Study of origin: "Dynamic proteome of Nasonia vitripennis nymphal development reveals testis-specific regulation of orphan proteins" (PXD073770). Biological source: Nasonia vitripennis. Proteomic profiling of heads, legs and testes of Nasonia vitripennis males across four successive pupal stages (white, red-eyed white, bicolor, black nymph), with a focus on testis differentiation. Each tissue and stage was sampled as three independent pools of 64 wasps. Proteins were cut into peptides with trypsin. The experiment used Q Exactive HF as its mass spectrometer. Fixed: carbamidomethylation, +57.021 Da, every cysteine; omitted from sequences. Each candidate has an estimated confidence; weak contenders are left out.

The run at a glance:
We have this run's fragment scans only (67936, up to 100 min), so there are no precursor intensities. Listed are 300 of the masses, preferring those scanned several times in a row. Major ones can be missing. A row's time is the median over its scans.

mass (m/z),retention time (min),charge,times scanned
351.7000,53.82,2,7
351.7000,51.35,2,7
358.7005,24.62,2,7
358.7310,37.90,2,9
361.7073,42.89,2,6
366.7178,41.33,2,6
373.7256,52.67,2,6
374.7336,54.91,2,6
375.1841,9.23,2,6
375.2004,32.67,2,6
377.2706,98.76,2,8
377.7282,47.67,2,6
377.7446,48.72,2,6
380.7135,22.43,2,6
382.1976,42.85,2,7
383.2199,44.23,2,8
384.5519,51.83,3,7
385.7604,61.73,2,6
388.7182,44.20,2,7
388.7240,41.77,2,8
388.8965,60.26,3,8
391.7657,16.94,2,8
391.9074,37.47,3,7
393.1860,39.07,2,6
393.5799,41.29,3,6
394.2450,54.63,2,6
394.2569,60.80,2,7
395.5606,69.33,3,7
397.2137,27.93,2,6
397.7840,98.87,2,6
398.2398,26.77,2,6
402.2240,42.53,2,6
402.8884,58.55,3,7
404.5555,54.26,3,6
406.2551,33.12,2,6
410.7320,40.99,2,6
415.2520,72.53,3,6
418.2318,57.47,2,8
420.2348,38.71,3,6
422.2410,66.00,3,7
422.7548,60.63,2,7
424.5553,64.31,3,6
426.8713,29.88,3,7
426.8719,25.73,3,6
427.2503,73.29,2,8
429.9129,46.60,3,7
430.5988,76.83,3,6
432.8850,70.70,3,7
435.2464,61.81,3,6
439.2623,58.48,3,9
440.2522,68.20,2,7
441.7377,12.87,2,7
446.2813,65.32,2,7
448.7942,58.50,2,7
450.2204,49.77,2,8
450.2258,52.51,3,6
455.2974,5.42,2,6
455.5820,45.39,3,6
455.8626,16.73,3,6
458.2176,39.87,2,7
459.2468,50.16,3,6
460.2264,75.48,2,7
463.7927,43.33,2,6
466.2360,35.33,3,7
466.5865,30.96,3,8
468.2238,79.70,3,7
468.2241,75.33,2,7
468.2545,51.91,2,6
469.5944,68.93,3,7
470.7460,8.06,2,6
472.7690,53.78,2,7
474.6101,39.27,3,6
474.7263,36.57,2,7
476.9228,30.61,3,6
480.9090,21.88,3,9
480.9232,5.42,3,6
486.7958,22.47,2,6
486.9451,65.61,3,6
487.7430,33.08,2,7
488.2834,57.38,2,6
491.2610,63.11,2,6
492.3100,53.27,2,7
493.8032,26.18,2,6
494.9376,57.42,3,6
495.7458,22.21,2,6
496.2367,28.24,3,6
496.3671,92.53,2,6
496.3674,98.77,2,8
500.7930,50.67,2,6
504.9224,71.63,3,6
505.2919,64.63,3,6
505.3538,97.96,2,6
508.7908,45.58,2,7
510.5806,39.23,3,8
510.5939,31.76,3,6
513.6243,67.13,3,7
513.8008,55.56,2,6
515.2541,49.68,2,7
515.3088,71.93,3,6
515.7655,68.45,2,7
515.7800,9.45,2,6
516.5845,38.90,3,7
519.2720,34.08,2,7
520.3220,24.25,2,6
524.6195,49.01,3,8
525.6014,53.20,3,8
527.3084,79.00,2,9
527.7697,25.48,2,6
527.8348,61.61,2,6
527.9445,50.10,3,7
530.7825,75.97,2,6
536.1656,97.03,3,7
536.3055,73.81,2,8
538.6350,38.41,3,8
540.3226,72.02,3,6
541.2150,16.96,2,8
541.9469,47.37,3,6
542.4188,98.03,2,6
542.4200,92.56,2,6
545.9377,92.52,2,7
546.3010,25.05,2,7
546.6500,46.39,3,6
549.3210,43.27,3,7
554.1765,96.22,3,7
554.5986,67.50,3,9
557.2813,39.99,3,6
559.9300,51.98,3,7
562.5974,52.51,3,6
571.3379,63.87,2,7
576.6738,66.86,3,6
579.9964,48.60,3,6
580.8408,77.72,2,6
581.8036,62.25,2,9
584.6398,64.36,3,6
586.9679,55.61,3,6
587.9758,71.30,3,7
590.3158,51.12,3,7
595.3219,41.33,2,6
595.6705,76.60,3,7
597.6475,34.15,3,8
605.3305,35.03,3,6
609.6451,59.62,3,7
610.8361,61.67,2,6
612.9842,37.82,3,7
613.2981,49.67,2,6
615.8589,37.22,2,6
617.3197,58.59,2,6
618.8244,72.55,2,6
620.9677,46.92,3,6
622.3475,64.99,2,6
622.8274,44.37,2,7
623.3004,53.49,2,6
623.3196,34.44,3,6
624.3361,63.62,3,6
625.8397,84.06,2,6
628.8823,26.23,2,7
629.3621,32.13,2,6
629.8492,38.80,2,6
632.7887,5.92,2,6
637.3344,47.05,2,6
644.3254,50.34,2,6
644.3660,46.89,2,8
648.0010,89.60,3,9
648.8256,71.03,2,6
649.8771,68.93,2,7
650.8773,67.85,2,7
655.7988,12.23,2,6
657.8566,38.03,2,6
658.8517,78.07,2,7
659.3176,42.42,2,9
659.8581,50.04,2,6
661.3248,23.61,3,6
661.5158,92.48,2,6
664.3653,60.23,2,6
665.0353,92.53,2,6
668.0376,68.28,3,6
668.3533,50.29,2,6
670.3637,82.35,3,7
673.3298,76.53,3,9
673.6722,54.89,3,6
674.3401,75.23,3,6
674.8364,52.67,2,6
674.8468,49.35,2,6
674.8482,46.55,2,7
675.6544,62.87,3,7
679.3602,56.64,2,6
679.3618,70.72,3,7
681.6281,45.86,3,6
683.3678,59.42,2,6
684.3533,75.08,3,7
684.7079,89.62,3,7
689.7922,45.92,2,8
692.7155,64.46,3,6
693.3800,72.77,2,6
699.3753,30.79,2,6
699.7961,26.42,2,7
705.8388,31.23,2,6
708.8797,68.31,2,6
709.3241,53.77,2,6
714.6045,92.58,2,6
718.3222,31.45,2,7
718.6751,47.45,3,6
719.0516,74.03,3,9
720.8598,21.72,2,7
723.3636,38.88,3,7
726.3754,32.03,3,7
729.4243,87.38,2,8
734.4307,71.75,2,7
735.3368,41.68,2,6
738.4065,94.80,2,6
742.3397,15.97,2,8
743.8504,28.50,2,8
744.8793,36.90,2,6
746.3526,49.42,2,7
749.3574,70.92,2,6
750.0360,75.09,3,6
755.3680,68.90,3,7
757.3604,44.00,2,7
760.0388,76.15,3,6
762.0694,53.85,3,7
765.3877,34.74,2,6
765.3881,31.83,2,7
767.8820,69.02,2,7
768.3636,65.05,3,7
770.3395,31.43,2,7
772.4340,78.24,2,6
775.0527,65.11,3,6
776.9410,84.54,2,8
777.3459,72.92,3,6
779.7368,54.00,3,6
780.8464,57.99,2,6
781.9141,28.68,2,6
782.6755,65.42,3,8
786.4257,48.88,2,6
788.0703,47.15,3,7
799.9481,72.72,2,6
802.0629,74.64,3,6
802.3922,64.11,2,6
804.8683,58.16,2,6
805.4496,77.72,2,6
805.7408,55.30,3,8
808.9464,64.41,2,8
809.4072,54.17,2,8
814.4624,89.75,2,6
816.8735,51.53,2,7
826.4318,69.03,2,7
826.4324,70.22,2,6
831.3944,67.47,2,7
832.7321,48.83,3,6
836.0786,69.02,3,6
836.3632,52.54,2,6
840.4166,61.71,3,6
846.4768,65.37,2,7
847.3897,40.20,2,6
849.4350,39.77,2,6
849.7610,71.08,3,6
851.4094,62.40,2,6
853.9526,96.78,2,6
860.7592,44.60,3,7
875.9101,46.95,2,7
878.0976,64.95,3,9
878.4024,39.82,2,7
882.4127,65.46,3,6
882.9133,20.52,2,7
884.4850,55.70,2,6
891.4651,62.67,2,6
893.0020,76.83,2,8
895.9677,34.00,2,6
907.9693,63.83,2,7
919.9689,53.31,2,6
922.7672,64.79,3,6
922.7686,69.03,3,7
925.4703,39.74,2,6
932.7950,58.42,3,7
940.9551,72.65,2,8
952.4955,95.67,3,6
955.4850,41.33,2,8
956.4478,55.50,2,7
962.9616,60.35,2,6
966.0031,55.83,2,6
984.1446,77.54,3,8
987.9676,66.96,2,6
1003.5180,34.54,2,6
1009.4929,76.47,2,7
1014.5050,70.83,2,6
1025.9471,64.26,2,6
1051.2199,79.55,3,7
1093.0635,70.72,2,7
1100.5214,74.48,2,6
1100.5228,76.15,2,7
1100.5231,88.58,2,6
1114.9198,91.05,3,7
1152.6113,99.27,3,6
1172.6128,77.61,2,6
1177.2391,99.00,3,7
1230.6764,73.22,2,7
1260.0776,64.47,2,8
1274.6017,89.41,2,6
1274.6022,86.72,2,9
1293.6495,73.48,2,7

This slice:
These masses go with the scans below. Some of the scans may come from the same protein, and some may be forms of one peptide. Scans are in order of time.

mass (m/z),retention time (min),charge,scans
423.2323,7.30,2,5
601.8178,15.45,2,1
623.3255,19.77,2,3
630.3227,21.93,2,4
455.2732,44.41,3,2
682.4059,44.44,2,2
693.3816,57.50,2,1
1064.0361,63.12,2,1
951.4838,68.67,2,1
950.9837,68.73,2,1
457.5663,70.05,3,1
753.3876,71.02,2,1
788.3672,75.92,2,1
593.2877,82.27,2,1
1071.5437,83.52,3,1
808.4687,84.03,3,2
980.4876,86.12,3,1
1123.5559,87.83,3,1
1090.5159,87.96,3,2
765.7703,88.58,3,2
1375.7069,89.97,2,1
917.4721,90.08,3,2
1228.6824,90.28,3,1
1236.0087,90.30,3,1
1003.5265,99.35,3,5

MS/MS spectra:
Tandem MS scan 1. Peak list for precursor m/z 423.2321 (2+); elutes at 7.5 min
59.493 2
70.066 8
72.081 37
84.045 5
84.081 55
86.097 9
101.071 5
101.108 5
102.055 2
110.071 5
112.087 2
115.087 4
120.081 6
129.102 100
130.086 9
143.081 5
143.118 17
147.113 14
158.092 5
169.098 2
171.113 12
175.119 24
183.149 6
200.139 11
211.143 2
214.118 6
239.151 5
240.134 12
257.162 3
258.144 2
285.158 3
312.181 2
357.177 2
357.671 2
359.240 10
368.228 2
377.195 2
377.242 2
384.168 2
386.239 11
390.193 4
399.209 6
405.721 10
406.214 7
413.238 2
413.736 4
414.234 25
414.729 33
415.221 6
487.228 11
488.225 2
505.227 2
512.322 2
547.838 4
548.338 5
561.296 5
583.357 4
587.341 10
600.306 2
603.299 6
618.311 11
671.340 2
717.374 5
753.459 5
Explained peaks: y1 = 175.119, y3 = 359.240, y5 = 561.296, b4 = 487.228, b5 = 600.306, b6 = 671.340, y1-NH3 = 158.092, a1 = 101.071, precursor-H2O++ = 414.234, imm(Q-NH3) = 84.045, imm(L/I) = 86.097, imm(R-NH3) = 112.087
Peptide: QRSDLAR (tentative, 55%)
Protein: Myosin heavy chain, muscle (A0A7M7QTN5), if the peptide is right

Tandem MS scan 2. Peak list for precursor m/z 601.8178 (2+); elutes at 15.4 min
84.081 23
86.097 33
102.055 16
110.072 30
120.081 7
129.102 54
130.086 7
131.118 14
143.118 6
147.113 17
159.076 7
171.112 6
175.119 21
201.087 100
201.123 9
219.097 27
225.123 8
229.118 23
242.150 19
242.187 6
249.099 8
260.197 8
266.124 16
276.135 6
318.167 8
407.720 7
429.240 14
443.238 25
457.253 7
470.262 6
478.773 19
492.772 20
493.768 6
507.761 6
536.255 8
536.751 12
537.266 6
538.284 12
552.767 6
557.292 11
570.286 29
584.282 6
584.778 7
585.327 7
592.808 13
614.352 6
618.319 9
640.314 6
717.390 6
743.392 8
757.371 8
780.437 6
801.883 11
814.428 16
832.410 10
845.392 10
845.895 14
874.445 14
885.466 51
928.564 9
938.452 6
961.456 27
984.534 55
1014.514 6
Explained peaks: y2 = 219.097, y3 = 318.167, b5 = 614.352, b6 = 743.392, b7 = 814.428, b7++ = 407.720, b8 = 885.466, b8++ = 443.238, b9 = 984.534, b9++ = 492.772, b10++ = 557.292, y2-H2O = 201.087, precursor-H2O++ = 592.808, AAV internal = 242.150, imm(K-NH3) = 84.081, imm(E) = 102.055
Peptide: KVKEEEAAVEA (firm, 99%)
Protein: Troponin I (A0A7M7HA39)

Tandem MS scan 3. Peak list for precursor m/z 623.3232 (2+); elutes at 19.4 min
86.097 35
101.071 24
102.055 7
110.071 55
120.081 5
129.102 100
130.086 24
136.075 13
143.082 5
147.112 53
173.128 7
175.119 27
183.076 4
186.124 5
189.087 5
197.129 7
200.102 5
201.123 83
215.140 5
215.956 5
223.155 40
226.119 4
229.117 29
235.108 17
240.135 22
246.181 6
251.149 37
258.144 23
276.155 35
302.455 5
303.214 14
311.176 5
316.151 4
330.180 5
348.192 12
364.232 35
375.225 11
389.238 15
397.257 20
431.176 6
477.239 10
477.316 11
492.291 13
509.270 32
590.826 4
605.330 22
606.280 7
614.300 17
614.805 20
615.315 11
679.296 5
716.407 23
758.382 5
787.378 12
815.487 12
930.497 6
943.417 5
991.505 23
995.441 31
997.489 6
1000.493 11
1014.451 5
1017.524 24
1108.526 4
Explained peaks: y1 = 147.112, y2 = 246.181, y6 = 716.407, y7 = 815.487, y8 = 930.497, y9 = 1017.524, y9++ = 509.270, b2 = 229.117, b3 = 316.151, b4 = 431.176, y1-H2O = 129.102, y1-NH3 = 130.086, y9-NH3 = 1000.493, a2 = 201.123, precursor-NH3++ = 614.805, imm(L/I) = 86.097
Peptide: DLSDVNKNNVK (firm, 99%)
Protein: uS12 prolyl 3-hydroxylase (A0A7M7QDC0)

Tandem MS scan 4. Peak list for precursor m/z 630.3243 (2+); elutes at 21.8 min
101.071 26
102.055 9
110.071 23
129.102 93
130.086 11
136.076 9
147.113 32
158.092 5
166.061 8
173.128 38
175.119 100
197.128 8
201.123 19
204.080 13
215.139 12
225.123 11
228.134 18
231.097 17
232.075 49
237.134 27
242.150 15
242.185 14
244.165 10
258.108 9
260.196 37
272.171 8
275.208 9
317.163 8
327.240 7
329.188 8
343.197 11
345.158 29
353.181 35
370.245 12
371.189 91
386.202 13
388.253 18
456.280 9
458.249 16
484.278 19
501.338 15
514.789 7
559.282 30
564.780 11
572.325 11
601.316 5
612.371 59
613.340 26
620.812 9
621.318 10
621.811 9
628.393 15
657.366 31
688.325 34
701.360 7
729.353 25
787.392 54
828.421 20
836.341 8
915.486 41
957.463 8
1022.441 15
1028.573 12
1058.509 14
Explained peaks: y1 = 175.119, y5 = 559.282, y6 = 688.325, y7 = 787.392, y8 = 915.486, y8++ = 458.249, y9 = 1028.573, y9++ = 514.789, b2 = 232.075, b3 = 345.158, b5 = 572.325, b6 = 701.360, y1-NH3 = 158.092, a2 = 204.080, a3 = 317.163, precursor-H2O++ = 621.318, precursor-NH3++ = 621.811, imm(E) = 102.055
Peptide: CAIKVEPSAER (firm, 99%)
Protein: AP complex subunit beta (A0A7M7IQT8)

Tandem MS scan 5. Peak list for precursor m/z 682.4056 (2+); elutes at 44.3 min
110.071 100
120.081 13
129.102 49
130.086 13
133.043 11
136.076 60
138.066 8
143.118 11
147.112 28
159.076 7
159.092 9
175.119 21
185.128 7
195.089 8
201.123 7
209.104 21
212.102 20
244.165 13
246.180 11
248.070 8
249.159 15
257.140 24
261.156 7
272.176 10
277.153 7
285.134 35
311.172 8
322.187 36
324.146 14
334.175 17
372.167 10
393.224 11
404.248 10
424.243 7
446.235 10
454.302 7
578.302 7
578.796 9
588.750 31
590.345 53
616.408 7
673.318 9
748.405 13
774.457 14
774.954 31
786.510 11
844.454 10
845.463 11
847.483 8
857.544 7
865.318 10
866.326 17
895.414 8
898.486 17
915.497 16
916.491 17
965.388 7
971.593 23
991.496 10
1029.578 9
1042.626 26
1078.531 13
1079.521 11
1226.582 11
Explained peaks: y1 = 147.112, y2 = 246.180, y4 = 404.248, y6 = 616.408, y8 = 786.510, y9 = 857.544, y10 = 971.593, y11 = 1042.626, y12++ = 590.345, b2 = 185.128, b3 = 322.187, b4 = 393.224, b6 = 578.302, b8 = 748.405, b9 = 847.483, b9++ = 424.243, y1-H2O = 129.102, y1-NH3 = 130.086, b11-H2O = 1029.578, imm(H) = 110.071
Peptide: LAHANAAVVLSAVK (firm, 99%)
Protein: AP complex subunit beta (A0A7M7IQT8)

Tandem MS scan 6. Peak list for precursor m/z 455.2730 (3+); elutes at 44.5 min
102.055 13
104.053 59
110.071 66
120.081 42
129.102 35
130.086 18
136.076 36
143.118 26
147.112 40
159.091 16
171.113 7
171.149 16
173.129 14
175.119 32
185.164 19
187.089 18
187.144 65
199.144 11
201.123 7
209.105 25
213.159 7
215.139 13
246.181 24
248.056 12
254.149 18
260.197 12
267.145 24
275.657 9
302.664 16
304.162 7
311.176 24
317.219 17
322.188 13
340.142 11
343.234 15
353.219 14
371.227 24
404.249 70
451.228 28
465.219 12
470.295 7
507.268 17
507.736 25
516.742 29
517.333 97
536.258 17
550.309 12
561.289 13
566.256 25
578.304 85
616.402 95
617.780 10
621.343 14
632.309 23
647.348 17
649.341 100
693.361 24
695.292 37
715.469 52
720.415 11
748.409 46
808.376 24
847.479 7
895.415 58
The same neutral mass as scan 5, at another charge and at about the same time. Shared peaks include scan 5's b3, b6, b8, b9, y1, y2, y4 and y6.
Explained peaks: y1 = 147.112, y2 = 246.181, y3 = 317.219, y4 = 404.249, y5 = 517.333, y6 = 616.402, y7 = 715.469, b3 = 322.188, b5 = 507.268, b6 = 578.304, b7 = 649.341, b8 = 748.409, b9 = 847.479, y1-H2O = 129.102, y1-NH3 = 130.086, b7-NH3 = 632.309, a6 = 550.309, a7 = 621.343, a8 = 720.415, AV-CO internal = 143.118, AV internal = 171.113, VV-CO internal = 171.149, LS-CO internal = 173.129, VL-CO internal = 185.164, VV internal = 199.144, LS internal = 201.123, AH internal = 209.105, VL internal = 213.159, VLSA internal = 371.227, imm(H) = 110.071
Peptide: LAHANAAVVLSAVK (firm, 99%)
Protein: AP complex subunit beta (A0A7M7IQT8)

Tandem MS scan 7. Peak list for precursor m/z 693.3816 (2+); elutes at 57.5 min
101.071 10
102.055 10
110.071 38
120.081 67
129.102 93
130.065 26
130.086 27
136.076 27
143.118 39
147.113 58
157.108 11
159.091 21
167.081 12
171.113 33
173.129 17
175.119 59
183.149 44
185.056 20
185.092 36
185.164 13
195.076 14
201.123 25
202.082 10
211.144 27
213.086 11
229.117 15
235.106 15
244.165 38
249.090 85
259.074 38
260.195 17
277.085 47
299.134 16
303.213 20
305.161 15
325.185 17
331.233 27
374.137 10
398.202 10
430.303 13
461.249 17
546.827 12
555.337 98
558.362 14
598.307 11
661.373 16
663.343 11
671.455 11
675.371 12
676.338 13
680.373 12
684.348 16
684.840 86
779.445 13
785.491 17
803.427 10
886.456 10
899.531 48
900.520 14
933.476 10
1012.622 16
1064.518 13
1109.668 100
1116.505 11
Explained peaks: y1 = 147.113, y2 = 260.195, y3 = 331.233, y4 = 430.303, y5 = 558.362, y7 = 785.491, y8 = 899.531, y9 = 1012.622, y10 = 1109.668, y10++ = 555.337, b2 = 277.085, b3 = 374.137, y1-H2O = 129.102, y1-NH3 = 130.086, y10-NH3++ = 546.827, b2-CH4SO = 213.086, b2-H2O = 259.074, a2 = 249.090, precursor-CH4SO++ = 661.373, PLN internal = 325.185, PLNNLQ internal = 680.373, imm(Q) = 101.071, imm(E) = 102.055
Peptide: M[Oxidation]EPLNNLQVAIK (good, 90%)
Protein: AP complex subunit beta (A0A7M7IQT8)

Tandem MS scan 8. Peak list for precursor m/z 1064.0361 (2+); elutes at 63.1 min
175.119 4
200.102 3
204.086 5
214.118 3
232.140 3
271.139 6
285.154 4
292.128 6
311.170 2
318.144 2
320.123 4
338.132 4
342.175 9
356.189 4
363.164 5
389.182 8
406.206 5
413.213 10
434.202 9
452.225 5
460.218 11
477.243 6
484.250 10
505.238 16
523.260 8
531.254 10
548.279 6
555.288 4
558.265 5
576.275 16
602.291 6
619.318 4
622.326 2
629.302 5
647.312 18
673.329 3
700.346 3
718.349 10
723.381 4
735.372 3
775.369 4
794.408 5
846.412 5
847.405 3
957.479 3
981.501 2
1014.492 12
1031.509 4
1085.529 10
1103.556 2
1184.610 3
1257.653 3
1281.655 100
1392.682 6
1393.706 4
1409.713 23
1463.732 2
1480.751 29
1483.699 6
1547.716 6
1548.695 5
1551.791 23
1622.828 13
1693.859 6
Explained peaks: y1 = 175.119, y2 = 232.140, y4 = 452.225, y5 = 523.260, y6 = 622.326, y7 = 723.381, y8 = 794.408, y9 = 957.479, y10 = 1014.492, y11 = 1085.529, y12 = 1184.610, y13 = 1281.655, y14 = 1409.713, y15 = 1480.751, y16 = 1551.791, y17 = 1622.828, y18 = 1693.859, b3 = 292.128, b4 = 363.164, b5 = 434.202, b6 = 505.238, b7 = 576.275, b8 = 647.312, b9 = 718.349, b10 = 846.412, y14-NH3 = 1392.682, y15-NH3 = 1463.732, b7-H2O = 558.265, b8-H2O = 629.302, b9-H2O = 700.346, a5 = 406.206, a6 = 477.243, a7 = 548.279, a8 = 619.318, AQ internal = 200.102, AAA internal = 214.118, AAQ internal = 271.139, AAAA internal = 285.154, AAAQ internal = 342.175
Peptide: AYGAAAAAAQPVAGYATVAGYGR (firm, 99%)
Protein: RRM domain-containing protein (A0A7M7Q579)

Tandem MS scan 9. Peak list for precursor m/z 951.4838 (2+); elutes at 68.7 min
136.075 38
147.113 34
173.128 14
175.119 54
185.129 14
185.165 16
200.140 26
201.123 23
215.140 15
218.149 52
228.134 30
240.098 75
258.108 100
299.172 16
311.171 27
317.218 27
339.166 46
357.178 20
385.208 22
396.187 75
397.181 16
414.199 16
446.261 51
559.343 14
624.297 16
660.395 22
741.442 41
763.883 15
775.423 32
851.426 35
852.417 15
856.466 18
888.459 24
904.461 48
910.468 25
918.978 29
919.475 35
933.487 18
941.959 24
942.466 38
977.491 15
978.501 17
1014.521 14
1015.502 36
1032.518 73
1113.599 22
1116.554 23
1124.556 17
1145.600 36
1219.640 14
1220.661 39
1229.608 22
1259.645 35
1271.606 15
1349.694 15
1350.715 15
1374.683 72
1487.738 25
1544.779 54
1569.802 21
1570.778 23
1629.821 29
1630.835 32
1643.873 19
Explained peaks: y1 = 147.113, y2 = 218.149, y3 = 317.218, y4 = 446.261, y5 = 559.343, y6 = 660.395, y7 = 775.423, y8 = 904.461, y9 = 1032.518, y10 = 1145.600, y11 = 1259.645, y12 = 1374.683, y13 = 1487.738, y14 = 1544.779, b2 = 258.108, b3 = 357.178, b4 = 414.199, y2-H2O = 200.140, y2-NH3 = 201.123, y9-H2O = 1014.521, y9-NH3 = 1015.502, y14-H2O++ = 763.883, b2-H2O = 240.098, b3-H2O = 339.166, b4-H2O = 396.187, b6-H2O = 624.297, b8-H2O = 851.426, b8-NH3 = 852.417, precursor-H2O++ = 941.959, precursor-NH3++ = 942.466, TI internal = 215.140, QV internal = 228.134, VGLD internal = 385.208
Peptide: EQVGLDNLQEDTIEVAK selected as M+1 (firm, 99%)
Protein: Uncharacterized protein (A0A7M7ISL5)

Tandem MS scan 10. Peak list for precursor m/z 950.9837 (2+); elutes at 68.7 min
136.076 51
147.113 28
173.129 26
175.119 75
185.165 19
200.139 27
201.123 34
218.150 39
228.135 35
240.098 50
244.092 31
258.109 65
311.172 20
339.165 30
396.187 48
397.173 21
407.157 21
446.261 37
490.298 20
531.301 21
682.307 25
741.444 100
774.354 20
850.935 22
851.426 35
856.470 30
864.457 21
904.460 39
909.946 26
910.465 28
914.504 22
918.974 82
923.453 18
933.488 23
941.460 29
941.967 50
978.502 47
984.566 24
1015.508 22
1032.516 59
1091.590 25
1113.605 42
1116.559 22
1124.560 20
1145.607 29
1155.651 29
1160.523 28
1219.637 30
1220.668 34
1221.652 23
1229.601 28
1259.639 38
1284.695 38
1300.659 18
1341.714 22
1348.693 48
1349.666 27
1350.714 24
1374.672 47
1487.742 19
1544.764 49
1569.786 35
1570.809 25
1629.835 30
Explained peaks: y1 = 147.113, y2 = 218.150, y4 = 446.261, y8 = 904.460, y9 = 1032.516, y10 = 1145.607, y11 = 1259.639, y12 = 1374.672, y13 = 1487.742, y14 = 1544.764, b2 = 258.109, y2-H2O = 200.139, y2-NH3 = 201.123, y9-NH3 = 1015.508, b2-H2O = 240.098, b3-H2O = 339.165, b4-H2O = 396.187, b4-NH3 = 397.173, b8-H2O = 851.426, precursor-H2O++ = 941.967
Peptide: EQVGLDNLQEDTIEVAK (good, 90%)
Protein: Uncharacterized protein (A0A7M7ISL5)

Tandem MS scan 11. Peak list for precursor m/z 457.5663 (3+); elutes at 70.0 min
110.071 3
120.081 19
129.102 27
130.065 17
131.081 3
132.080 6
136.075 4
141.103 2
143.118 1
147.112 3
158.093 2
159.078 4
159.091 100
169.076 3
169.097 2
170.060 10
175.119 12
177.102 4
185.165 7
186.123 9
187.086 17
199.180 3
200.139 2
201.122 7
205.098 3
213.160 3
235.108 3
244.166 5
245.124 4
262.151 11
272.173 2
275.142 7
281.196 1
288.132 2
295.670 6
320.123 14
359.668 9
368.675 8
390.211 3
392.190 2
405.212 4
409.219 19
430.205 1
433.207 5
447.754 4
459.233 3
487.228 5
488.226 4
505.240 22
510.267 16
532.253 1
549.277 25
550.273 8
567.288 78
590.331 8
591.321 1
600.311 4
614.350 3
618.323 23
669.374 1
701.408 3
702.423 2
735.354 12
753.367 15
Explained peaks: y1 = 175.119, y2 = 262.151, y3 = 409.219, y4 = 510.267, y5 = 567.288, y6 = 753.367, b2 = 186.123, b4 = 390.211, b5 = 505.240, b6 = 618.323, y1-NH3 = 158.093, y2-NH3 = 245.124, y3-NH3 = 392.190, y5-H2O = 549.277, y5-H2O++ = 275.142, y6-H2O = 735.354, y6-NH3++ = 368.675, b2-NH3 = 169.097, b5-H2O = 487.228, b6-H2O = 600.311, a6 = 590.331, GF-CO internal = 177.102, GF internal = 205.098, FS internal = 235.108, GFD internal = 320.123, GFDI internal = 433.207, imm(F) = 120.081, imm(W) = 159.091
Peptide: GKGFDIWGTFSR (firm, 99%)
Protein: AP complex subunit beta (A0A7M7IQT8)

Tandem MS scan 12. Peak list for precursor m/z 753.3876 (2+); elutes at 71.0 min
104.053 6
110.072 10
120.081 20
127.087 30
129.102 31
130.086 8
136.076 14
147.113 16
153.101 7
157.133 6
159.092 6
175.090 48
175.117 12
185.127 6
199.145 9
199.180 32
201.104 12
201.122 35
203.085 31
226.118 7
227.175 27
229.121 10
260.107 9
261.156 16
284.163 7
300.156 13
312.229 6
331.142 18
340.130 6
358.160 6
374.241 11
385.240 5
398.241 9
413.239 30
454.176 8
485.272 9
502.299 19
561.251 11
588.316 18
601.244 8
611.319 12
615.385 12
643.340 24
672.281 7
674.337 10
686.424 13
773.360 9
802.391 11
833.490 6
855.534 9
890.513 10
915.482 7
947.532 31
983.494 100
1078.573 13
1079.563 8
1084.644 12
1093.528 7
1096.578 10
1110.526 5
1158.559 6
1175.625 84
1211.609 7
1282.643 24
Explained peaks: y1 = 147.113, y2 = 261.156, y3 = 374.241, y4 = 502.299, y5 = 615.385, y6 = 686.424, y7 = 833.490, y8 = 890.513, y9 = 947.532, y10 = 1078.573, y11 = 1175.625, y11++ = 588.316, b2 = 203.085, b3 = 331.142, y1-H2O = 129.102, y1-NH3 = 130.086, y4-NH3 = 485.272, a2 = 175.090, PMGGFA internal = 561.251, imm(M) = 104.053, imm(F) = 120.081
Peptide: AMQPMGGFAIQLNK (firm, 99%)
Protein: AP complex subunit beta (A0A7M7IQT8)

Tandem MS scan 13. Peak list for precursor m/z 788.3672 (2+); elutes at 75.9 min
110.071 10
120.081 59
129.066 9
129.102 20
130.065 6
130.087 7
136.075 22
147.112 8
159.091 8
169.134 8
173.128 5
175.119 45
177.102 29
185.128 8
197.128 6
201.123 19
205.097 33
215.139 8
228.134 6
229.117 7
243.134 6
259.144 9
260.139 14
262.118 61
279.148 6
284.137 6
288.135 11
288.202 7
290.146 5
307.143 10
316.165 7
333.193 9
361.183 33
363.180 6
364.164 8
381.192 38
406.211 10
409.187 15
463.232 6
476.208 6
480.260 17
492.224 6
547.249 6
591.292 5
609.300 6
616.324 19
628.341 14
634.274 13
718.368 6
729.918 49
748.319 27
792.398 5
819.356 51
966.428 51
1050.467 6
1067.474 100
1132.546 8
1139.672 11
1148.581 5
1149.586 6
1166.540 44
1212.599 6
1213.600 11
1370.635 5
Explained peaks: y1 = 175.119, y2 = 290.146, y3 = 361.183, y4 = 476.208, y5 = 547.249, y6 = 634.274, y7 = 748.319, y8 = 819.356, y9 = 966.428, y10 = 1067.474, y11 = 1166.540, y13 = 1370.635, b2 = 205.097, b3 = 262.118, b4 = 409.187, b6 = 609.300, b6-H2O = 591.292, a2 = 177.102, a4 = 381.192, VT-CO internal = 173.128, VT internal = 201.123, imm(F) = 120.081
Peptide: GFGFVTFANSADADR selected as M+1 (firm, 99%)
Protein: RRM domain-containing protein (A0A7M7Q579)

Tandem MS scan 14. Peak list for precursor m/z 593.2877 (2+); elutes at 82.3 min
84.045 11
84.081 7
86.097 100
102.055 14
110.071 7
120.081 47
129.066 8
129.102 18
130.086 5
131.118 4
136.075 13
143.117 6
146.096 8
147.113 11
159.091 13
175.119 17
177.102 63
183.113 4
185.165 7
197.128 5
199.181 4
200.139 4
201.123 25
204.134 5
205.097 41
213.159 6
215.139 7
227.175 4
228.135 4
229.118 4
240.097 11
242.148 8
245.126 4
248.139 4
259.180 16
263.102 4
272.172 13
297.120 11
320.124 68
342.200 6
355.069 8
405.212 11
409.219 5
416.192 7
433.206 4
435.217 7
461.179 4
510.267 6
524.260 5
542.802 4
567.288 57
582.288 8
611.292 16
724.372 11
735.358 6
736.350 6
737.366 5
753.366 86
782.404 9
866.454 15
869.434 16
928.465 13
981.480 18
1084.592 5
Relative to scan 11, this peptide measures about 185.12 Da lighter. Shared peaks include scan 11's y1, y3, y4, y5 and y6. Shifted by that mass: that scan's b4 to 205.097 (b2 here), b5 to 320.124 (b3 here), b6 to 433.206 (b4 here).
Explained peaks: y1 = 175.119, y3 = 409.219, y4 = 510.267, y5 = 567.288, y6 = 753.366, y7 = 866.454, y8 = 981.480, b2 = 205.097, b3 = 320.124, b4 = 433.206, y2-NH3 = 245.126, y6-H2O = 735.358, a2 = 177.102, DI-CO internal = 201.123, DI internal = 229.118, FD internal = 263.102, imm(L/I) = 86.097, imm(F) = 120.081, imm(W) = 159.091
Peptide: GFDIWGTFSR (firm, 99%)
Protein: AP complex subunit beta (A0A7M7IQT8)
Apparently also in the isolation window: GFLSSLFGGSSK/2 at m/z 593.81, with y1 = 147.113, b4 = 405.212, y5 = 435.217, y6 = 582.288, y8 = 782.404, y9 = 869.434

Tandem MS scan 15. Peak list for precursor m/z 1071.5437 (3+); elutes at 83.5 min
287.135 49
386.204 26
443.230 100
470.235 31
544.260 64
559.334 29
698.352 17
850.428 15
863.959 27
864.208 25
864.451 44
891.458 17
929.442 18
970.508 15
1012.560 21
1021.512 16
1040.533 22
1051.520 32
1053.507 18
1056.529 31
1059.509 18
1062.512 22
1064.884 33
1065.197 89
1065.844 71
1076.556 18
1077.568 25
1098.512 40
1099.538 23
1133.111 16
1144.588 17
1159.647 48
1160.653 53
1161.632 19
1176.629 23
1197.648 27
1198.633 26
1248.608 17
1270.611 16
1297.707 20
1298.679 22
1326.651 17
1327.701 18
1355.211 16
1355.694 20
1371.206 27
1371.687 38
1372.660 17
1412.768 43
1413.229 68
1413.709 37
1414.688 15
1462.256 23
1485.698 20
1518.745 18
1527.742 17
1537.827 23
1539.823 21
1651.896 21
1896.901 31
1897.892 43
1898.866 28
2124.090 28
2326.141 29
Explained peaks: y4 = 559.334, y6++ = 386.204, y7++ = 443.230, y9++ = 544.260, y24++ = 1371.206, y27++ = 1527.742, b4 = 470.235, b9 = 1040.533, b12++ = 698.352, b19 = 2124.090, b21 = 2326.141, b24++ = 1326.651, b27++ = 1518.745, y17-NH3 = 1897.892, precursor-H2O+++ = 1064.884, precursor-NH3+++ = 1065.197
Peptide: RPTDTQELVQQVLSLATQDSDNPDLRDR selected as M+2 (fair, 75%)
Protein: AP complex subunit beta (A0A7M7IQT8), if the peptide is right

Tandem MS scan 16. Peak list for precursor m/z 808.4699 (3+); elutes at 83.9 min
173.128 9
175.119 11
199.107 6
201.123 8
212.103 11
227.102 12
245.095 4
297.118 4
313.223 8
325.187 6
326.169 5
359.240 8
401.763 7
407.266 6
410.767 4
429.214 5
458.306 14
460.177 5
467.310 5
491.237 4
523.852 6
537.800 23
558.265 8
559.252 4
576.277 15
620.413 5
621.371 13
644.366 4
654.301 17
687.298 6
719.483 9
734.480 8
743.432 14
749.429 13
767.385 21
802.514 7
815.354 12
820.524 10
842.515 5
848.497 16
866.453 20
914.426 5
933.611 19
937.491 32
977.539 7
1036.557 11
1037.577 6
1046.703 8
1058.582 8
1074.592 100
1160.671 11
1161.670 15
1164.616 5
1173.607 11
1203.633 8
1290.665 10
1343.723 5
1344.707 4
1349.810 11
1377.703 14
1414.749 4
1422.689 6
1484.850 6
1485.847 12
Explained peaks: y1 = 175.119, y3 = 359.240, y4 = 458.306, y5 = 621.371, y6 = 749.429, y7 = 848.497, y8 = 977.539, y9 = 1074.592, y9++ = 537.800, y10 = 1203.633, y11 = 1290.665, y12 = 1377.703, b3 = 313.223, b6 = 620.413, b7 = 719.483, b8 = 820.524, b8++ = 410.767, b9 = 933.611, b9++ = 467.310, b10 = 1046.703, b10++ = 523.852, b13 = 1349.810, b8-H2O = 802.514, b8-H2O++ = 401.763, VT-CO internal = 173.128, EP-CO internal = 199.107, VT internal = 201.123, EP internal = 227.102, PEV internal = 326.169, PPLV internal = 407.266
Peptide: KLAPPLVTLLSSEPEVQYVALR (firm, 99%)
Protein: AP complex subunit beta (A0A7M7IQT8)

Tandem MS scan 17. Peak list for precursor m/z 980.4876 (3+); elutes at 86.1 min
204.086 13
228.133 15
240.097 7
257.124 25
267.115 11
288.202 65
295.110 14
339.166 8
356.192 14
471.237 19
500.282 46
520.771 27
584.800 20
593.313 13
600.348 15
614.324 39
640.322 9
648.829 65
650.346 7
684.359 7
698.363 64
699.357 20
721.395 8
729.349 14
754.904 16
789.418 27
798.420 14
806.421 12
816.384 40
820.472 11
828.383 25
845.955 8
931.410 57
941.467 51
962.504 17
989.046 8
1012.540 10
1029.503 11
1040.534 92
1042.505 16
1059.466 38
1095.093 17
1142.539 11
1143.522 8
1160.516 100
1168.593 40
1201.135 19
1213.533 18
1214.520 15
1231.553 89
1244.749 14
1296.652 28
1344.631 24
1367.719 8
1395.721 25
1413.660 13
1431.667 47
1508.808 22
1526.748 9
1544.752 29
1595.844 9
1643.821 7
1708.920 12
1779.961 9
Explained peaks: y2 = 288.202, y4 = 500.282, y5 = 614.324, y6 = 729.349, y7 = 816.384, y8 = 931.410, y9 = 1059.466, y10 = 1160.516, y11 = 1231.553, y12 = 1344.631, y13 = 1431.667, y14 = 1544.752, y15 = 1643.821, b7 = 828.383, b8 = 941.467, b8++ = 471.237, b9 = 1040.534, b9++ = 520.771, b10 = 1168.593, b10++ = 584.800, b11 = 1296.652, b11++ = 648.829, b12 = 1395.721, b12++ = 698.363, b13 = 1508.808, b13++ = 754.904, b14 = 1595.844, b14++ = 798.420, b15 = 1708.920, b16 = 1779.961, y11-H2O = 1213.533, y11-NH3 = 1214.520, y13-H2O = 1413.660, y14-H2O = 1526.748, b11-NH3++ = 640.322, b14-H2O++ = 789.418, b15-H2O++ = 845.955, a9 = 1012.540, a12 = 1367.719, VQ internal = 228.133, QQ internal = 257.124, VQQ internal = 356.192
Peptide: RPTDTQELVQQVLSLATQDSDNPDLR (good, 90%)
Protein: AP complex subunit beta (A0A7M7IQT8)

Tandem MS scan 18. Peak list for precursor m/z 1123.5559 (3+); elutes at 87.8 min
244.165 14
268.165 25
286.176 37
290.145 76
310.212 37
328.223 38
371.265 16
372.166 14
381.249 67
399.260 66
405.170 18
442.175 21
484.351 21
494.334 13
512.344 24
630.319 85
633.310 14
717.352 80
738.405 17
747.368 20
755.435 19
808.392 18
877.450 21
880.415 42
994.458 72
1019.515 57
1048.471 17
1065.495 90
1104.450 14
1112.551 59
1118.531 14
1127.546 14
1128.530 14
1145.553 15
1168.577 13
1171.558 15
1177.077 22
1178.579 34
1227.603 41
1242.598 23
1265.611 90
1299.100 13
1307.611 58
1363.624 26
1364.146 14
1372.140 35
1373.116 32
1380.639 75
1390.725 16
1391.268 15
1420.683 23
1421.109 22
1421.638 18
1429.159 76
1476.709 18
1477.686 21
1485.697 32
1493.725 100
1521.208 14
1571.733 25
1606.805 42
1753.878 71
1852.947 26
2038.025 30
Explained peaks: y2 = 290.145, y3 = 405.170, y5 = 630.319, y6 = 717.352, y7 = 880.415, y8 = 994.458, y9 = 1065.495, y10 = 1178.579, y11 = 1265.611, y11++ = 633.310, y12 = 1380.639, y13 = 1493.725, y13++ = 747.368, y14 = 1606.805, y15 = 1753.878, y16 = 1852.947, y18 = 2038.025, y18++ = 1019.515, y19++ = 1112.551, y20++ = 1177.077, y21++ = 1227.603, y22++ = 1307.611, y23++ = 1372.140, y24++ = 1429.159, y25++ = 1485.697, y26++ = 1521.208, y27++ = 1571.733, b3 = 328.223, b4 = 399.260, b5 = 512.344, b7 = 755.435, b10 = 1145.553, y9-NH3 = 1048.471, y13-NH3 = 1476.709, y22-NH3++ = 1299.100, b3-H2O = 310.212, b4-H2O = 381.249, b5-H2O = 494.334, b7-NH3 = 738.405, b10-H2O = 1127.546, b10-NH3 = 1128.530, a4 = 371.265, a5 = 484.351, LTA-H2O internal = 268.165, LTA internal = 286.176, WGQ internal = 372.166
Peptide: LLTALNECTEWGQVFILDSLANYSPKDDR (firm, 99%)
Protein: AP complex subunit beta (A0A7M7IQT8)

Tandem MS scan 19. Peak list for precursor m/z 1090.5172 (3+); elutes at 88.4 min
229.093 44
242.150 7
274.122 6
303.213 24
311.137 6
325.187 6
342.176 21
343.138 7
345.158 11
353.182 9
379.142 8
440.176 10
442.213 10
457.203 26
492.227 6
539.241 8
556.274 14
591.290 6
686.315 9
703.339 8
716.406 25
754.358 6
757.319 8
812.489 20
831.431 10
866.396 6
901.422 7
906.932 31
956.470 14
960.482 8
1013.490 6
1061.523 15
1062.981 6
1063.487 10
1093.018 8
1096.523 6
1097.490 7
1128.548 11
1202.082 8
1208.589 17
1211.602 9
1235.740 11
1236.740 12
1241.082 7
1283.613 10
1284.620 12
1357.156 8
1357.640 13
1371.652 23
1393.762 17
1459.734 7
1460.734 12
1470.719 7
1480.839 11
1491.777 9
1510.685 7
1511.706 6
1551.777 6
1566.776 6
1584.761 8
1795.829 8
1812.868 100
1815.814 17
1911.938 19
Explained peaks: y2 = 303.213, y6 = 716.406, y7 = 831.431, y8 = 960.482, y9 = 1061.523, y10 = 1208.589, y11 = 1371.652, y12 = 1470.719, y13 = 1584.761, y15 = 1812.868, y15++ = 906.932, y16 = 1911.938, y16++ = 956.470, y18++ = 1093.018, y19++ = 1128.548, y20++ = 1202.082, y21++ = 1283.613, y22++ = 1357.156, b2 = 229.093, b3 = 342.176, b4 = 457.203, b5 = 556.274, b6 = 703.339, b7 = 866.396, b8 = 1013.490, b11 = 1357.640, y13-H2O = 1566.776, y15-NH3 = 1795.829, y25-H2O++ = 1511.706, b4-NH3 = 440.176, b5-NH3 = 539.241, b6-NH3 = 686.315, QL internal = 242.150, CI internal = 274.122, FY internal = 311.137, ACI internal = 345.158, FAC internal = 379.142, VPMN internal = 442.213, FACI internal = 492.227
Peptide: NNIDVFYFACIVPMNVYFTEDGQLDKR selected as M+1 (firm, 99%)
Protein: AP complex subunit beta (A0A7M7IQT8)

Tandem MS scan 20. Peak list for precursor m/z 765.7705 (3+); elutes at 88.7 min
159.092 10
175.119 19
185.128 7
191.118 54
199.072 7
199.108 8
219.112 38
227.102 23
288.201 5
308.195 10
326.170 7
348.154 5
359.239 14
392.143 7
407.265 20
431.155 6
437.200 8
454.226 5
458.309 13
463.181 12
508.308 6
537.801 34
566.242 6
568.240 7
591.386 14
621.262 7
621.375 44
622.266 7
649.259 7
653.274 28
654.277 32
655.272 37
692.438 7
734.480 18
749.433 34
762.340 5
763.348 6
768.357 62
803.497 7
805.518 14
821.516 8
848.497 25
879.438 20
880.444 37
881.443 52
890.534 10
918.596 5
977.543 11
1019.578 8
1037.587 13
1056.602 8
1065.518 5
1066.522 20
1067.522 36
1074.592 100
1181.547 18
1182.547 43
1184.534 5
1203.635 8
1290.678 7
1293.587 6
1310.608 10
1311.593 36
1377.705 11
Relative to scan 16, this peptide measures about 128.10 Da lighter. Shared peaks include scan 16's y6, y7, y8, y9, y9++, y10, y11 and y12. Shifted by that mass: that scan's b3 to 185.128 (b2 here), b7 to 591.386 (b6 here), b8 to 692.438 (b7 here), b9 to 805.518 (b8 here), b10 to 918.596 (b9 here).
Explained peaks: y1 = 175.119, y2 = 288.201, y3 = 359.239, y4 = 458.309, y5 = 621.375, y6 = 749.433, y7 = 848.497, y8 = 977.543, y9 = 1074.592, y9++ = 537.801, y10 = 1203.635, y11 = 1290.678, y12 = 1377.705, b2 = 185.128, b6 = 591.386, b7 = 692.438, b8 = 805.518, b9 = 918.596, PPL internal = 308.195, PEV internal = 326.170, PPLV internal = 407.265, PEVQ internal = 454.226
Peptide: LAPPLVTLLSSEPEVQYVALR (firm, 99%)
Protein: AP complex subunit beta (A0A7M7IQT8)
Apparently also in the isolation window: AFEDWLLSEMMR/2 at m/z 764.35, with b2 = 219.112, b3 = 348.154, y3 = 437.200, b4 = 463.181, y4 = 566.242, b5 = 649.259, y5 = 653.274, b6 = 762.340, y7 = 879.438, y8 = 1065.518

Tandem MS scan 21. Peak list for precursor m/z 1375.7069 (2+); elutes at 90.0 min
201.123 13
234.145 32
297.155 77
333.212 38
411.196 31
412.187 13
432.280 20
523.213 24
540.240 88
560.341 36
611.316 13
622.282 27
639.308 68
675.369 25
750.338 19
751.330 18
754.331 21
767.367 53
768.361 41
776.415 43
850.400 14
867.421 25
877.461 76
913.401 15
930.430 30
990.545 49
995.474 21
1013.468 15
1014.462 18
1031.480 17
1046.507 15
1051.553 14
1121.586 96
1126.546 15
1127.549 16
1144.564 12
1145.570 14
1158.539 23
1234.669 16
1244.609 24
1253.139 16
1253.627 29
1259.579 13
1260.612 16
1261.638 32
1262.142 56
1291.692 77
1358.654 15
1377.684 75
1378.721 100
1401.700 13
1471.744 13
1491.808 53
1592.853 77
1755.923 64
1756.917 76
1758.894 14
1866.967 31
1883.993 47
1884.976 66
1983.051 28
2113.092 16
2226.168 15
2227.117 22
Explained peaks: y2 = 234.145, y3 = 333.212, y4 = 432.280, y5 = 560.341, y6 = 675.369, y7 = 776.415, y8 = 877.461, y9 = 990.545, y10 = 1121.586, y11 = 1234.669, y12 = 1291.692, y13 = 1378.721, y14 = 1491.808, y15 = 1592.853, y16 = 1755.923, y17 = 1883.993, y18 = 1983.051, y23++ = 1261.638, b6 = 639.308, b8 = 867.421, b9 = 995.474, b10 = 1158.539, b11 = 1259.579, y17-NH3 = 1866.967, y23-NH3++ = 1253.139, b6-NH3 = 622.282, b7-H2O = 750.338, b7-NH3 = 751.330, b8-NH3 = 850.400, a2 = 201.123, a6 = 611.316, PAQ internal = 297.155, PAQN internal = 411.196, PAQNE internal = 540.240, y23++ 13C = 1262.142, y16 13C = 1756.917
Peptide: DIPAQNEVQYTLSGIMLTTDQVVSK (good, 90%)
Protein: AP complex subunit beta (A0A7M7IQT8)

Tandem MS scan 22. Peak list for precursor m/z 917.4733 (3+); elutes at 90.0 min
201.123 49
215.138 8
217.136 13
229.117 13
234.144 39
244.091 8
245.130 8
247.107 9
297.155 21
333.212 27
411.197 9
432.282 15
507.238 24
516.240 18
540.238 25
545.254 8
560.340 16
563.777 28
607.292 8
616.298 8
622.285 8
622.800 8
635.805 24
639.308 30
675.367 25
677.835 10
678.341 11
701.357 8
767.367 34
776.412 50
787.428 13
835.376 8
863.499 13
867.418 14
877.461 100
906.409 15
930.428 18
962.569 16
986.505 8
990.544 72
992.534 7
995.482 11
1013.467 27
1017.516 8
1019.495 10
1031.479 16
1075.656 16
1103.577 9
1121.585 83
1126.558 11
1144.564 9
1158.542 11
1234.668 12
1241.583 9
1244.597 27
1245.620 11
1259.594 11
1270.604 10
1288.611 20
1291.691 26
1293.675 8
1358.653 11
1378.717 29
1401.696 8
The same neutral mass as scan 21, in a different charge state and at about the same time. Shared peaks include that scan's y6, y7, y8, y9, y10, y11, y12 and y13.
Explained peaks: y2 = 234.144, y3 = 333.212, y4 = 432.282, y5 = 560.340, y6 = 675.367, y7 = 776.412, y8 = 877.461, y9 = 990.544, y10 = 1121.585, y11 = 1234.668, y12 = 1291.691, y13 = 1378.717, b2 = 229.117, b6 = 639.308, b8 = 867.418, b9 = 995.482, b10 = 1158.542, b11 = 1259.594, y10-H2O = 1103.577, b6-NH3 = 622.285, b11-H2O = 1241.583, a2 = 201.123, TL internal = 215.138, IM-CO internal = 217.136, NE internal = 244.091, IM internal = 245.130, PAQ internal = 297.155, PAQN internal = 411.197, PAQNE internal = 540.238
Peptide: DIPAQNEVQYTLSGIMLTTDQVVSK (firm, 99%)
Protein: AP complex subunit beta (A0A7M7IQT8)

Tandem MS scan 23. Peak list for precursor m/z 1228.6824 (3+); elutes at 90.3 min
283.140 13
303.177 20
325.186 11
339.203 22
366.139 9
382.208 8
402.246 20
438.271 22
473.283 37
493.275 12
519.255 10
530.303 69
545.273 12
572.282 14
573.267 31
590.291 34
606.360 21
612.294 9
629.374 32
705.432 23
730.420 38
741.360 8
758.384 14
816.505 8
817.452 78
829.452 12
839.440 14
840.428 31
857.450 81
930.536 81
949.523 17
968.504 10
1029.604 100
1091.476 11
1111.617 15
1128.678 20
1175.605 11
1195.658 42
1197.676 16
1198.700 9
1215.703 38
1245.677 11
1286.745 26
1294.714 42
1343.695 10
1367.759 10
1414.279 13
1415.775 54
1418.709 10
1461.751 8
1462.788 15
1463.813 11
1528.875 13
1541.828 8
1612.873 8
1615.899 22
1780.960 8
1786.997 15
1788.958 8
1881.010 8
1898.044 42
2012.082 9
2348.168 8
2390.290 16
Explained peaks: y2 = 303.177, y3 = 402.246, y4 = 473.283, y5 = 530.303, y6 = 629.374, y7 = 730.420, y8 = 817.452, y9 = 930.536, y10 = 1029.604, y11 = 1128.678, y12 = 1215.703, y13 = 1286.745, y14 = 1415.775, y15 = 1528.875, y16 = 1615.899, y19 = 1898.044, y19++ = 949.523, y20 = 2012.082, y22++ = 1111.617, y24 = 2390.290, y28++ = 1414.279, y29++ = 1463.813, b5 = 519.255, b6 = 590.291, b8 = 758.384, b9 = 857.450, b12 = 1195.658, b13 = 1294.714, b15 = 1462.788, b18 = 1786.997, y12-H2O = 1197.676, y19-NH3 = 1881.010, b6-H2O = 572.282, b6-NH3 = 573.267, b8-NH3 = 741.360, b9-H2O = 839.440, b9-NH3 = 840.428, b16-H2O = 1541.828, a9 = 829.452, PGQ internal = 283.140, QVP internal = 325.186, PLQ internal = 339.203, LNPG internal = 382.208, VPLQ internal = 438.271, PAPLN internal = 493.275, PAVPLQ internal = 606.360, PGQSIE internal = 612.294
Peptide: NSFGLAPAVPLQVPAPLNPGQSIEASVVLSTVGAVQR (good, 90%)
Protein: AP complex subunit beta (A0A7M7IQT8)

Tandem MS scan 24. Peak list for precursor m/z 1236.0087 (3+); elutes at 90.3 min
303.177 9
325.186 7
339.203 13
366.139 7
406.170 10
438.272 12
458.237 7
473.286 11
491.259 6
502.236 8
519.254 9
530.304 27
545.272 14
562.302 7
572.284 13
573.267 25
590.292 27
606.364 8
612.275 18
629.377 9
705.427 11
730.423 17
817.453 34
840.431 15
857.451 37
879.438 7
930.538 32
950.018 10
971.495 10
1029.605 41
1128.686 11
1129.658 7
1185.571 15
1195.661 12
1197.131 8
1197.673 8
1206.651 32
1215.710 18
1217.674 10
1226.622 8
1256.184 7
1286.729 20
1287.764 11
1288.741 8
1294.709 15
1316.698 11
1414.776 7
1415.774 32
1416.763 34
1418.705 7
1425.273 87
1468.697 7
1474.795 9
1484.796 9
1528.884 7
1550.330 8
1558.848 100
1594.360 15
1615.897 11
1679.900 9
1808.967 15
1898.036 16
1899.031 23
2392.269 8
Explained peaks: no ion series assigned
Peptide: unidentified

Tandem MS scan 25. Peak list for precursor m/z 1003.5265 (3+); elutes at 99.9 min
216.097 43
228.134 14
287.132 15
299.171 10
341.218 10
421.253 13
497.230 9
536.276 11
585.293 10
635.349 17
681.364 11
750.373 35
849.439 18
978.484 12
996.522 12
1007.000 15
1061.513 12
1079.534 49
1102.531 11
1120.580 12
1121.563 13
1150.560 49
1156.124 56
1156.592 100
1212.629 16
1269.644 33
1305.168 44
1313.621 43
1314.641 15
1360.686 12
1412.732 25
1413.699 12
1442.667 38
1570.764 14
Explained peaks: y3 = 421.253, y4 = 536.276, y5 = 635.349, y6 = 750.373, y7 = 849.439, y8 = 978.484, y9 = 1079.534, y10 = 1150.560, y11 = 1313.621, y12 = 1442.667, y13 = 1570.764, y17++ = 1007.000, y19++ = 1120.580, y21++ = 1212.629, y22++ = 1269.644, y23++ = 1305.168, y25++ = 1412.732, b6 = 585.293, b10 = 996.522, y9-H2O = 1061.513, y24-NH3++ = 1360.686, b7-NH3 = 681.364, b21-NH3++ = 1121.563, SQ internal = 216.097, NI internal = 228.134, ASQ internal = 287.132, ANI internal = 299.171, QVL internal = 341.218
Peptide: LASQANIAQVLSELKEYATEVDVDFVR (firm, 99%)
Protein: AP complex subunit beta (A0A7M7IQT8)

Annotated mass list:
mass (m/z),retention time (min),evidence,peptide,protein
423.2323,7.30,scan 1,QRSDLAR (uncertain),"Myosin heavy chain, muscle (A0A7M7QTN5), if the peptide is right"
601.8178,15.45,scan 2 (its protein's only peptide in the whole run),KVKEEEAAVEA,Troponin I (A0A7M7HA39) (rests on one peptide)
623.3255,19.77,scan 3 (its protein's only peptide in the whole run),DLSDVNKNNVK,uS12 prolyl 3-hydroxylase (A0A7M7QDC0) (rests on one peptide)
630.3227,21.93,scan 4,CAIKVEPSAER,AP complex subunit beta (A0A7M7IQT8)
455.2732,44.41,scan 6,LAHANAAVVLSAVK,AP complex subunit beta (A0A7M7IQT8)
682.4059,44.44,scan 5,LAHANAAVVLSAVK,AP complex subunit beta (A0A7M7IQT8)
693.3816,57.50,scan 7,M[Oxidation]EPLNNLQVAIK,AP complex subunit beta (A0A7M7IQT8)
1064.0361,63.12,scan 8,AYGAAAAAAQPVAGYATVAGYGR,RRM domain-containing protein (A0A7M7Q579)
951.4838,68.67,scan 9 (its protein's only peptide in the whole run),EQVGLDNLQEDTIEVAK selected as M+1,Uncharacterized protein (A0A7M7ISL5) (rests on one peptide)
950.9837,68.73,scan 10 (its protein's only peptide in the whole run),EQVGLDNLQEDTIEVAK,Uncharacterized protein (A0A7M7ISL5) (rests on one peptide)
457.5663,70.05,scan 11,GKGFDIWGTFSR,AP complex subunit beta (A0A7M7IQT8)
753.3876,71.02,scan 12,AMQPMGGFAIQLNK,AP complex subunit beta (A0A7M7IQT8)
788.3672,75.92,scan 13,GFGFVTFANSADADR selected as M+1,RRM domain-containing protein (A0A7M7Q579)
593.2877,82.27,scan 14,GFDIWGTFSR,AP complex subunit beta (A0A7M7IQT8)
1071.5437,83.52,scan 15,RPTDTQELVQQVLSLATQDSDNPDLRDR selected as M+2 (uncertain),"AP complex subunit beta (A0A7M7IQT8), if the peptide is right"
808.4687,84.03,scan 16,KLAPPLVTLLSSEPEVQYVALR,AP complex subunit beta (A0A7M7IQT8)
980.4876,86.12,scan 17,RPTDTQELVQQVLSLATQDSDNPDLR,AP complex subunit beta (A0A7M7IQT8)
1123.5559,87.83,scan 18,LLTALNECTEWGQVFILDSLANYSPKDDR,AP complex subunit beta (A0A7M7IQT8)
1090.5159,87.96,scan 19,NNIDVFYFACIVPMNVYFTEDGQLDKR selected as M+1,AP complex subunit beta (A0A7M7IQT8)
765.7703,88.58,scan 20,LAPPLVTLLSSEPEVQYVALR,AP complex subunit beta (A0A7M7IQT8)
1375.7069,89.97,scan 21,DIPAQNEVQYTLSGIMLTTDQVVSK,AP complex subunit beta (A0A7M7IQT8)
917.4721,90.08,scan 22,DIPAQNEVQYTLSGIMLTTDQVVSK,AP complex subunit beta (A0A7M7IQT8)
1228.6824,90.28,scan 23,NSFGLAPAVPLQVPAPLNPGQSIEASVVLSTVGAVQR,AP complex subunit beta (A0A7M7IQT8)
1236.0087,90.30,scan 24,unlabelled,-
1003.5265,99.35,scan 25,LASQANIAQVLSELKEYATEVDVDFVR,AP complex subunit beta (A0A7M7IQT8)

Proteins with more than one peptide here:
- Scans 4, 5, 6, 7, 11, 12, 14, 16, 17, 18, 19, 20, 21, 22, 23 and 25: 14 peptides of AP complex subunit beta (A0A7M7IQT8). These scans cover residues 217-245, 258-271, 293-314, 355-381, 390-400, 505-530, 713-724, 739-828 and 836-860 of its 930 residues. Scan 15 may belong here too.
- Scans 8 and 13: 2 peptides of RRM domain-containing protein (A0A7M7Q579). These scans cover residues 207-221 and 373-395 of its 427 residues.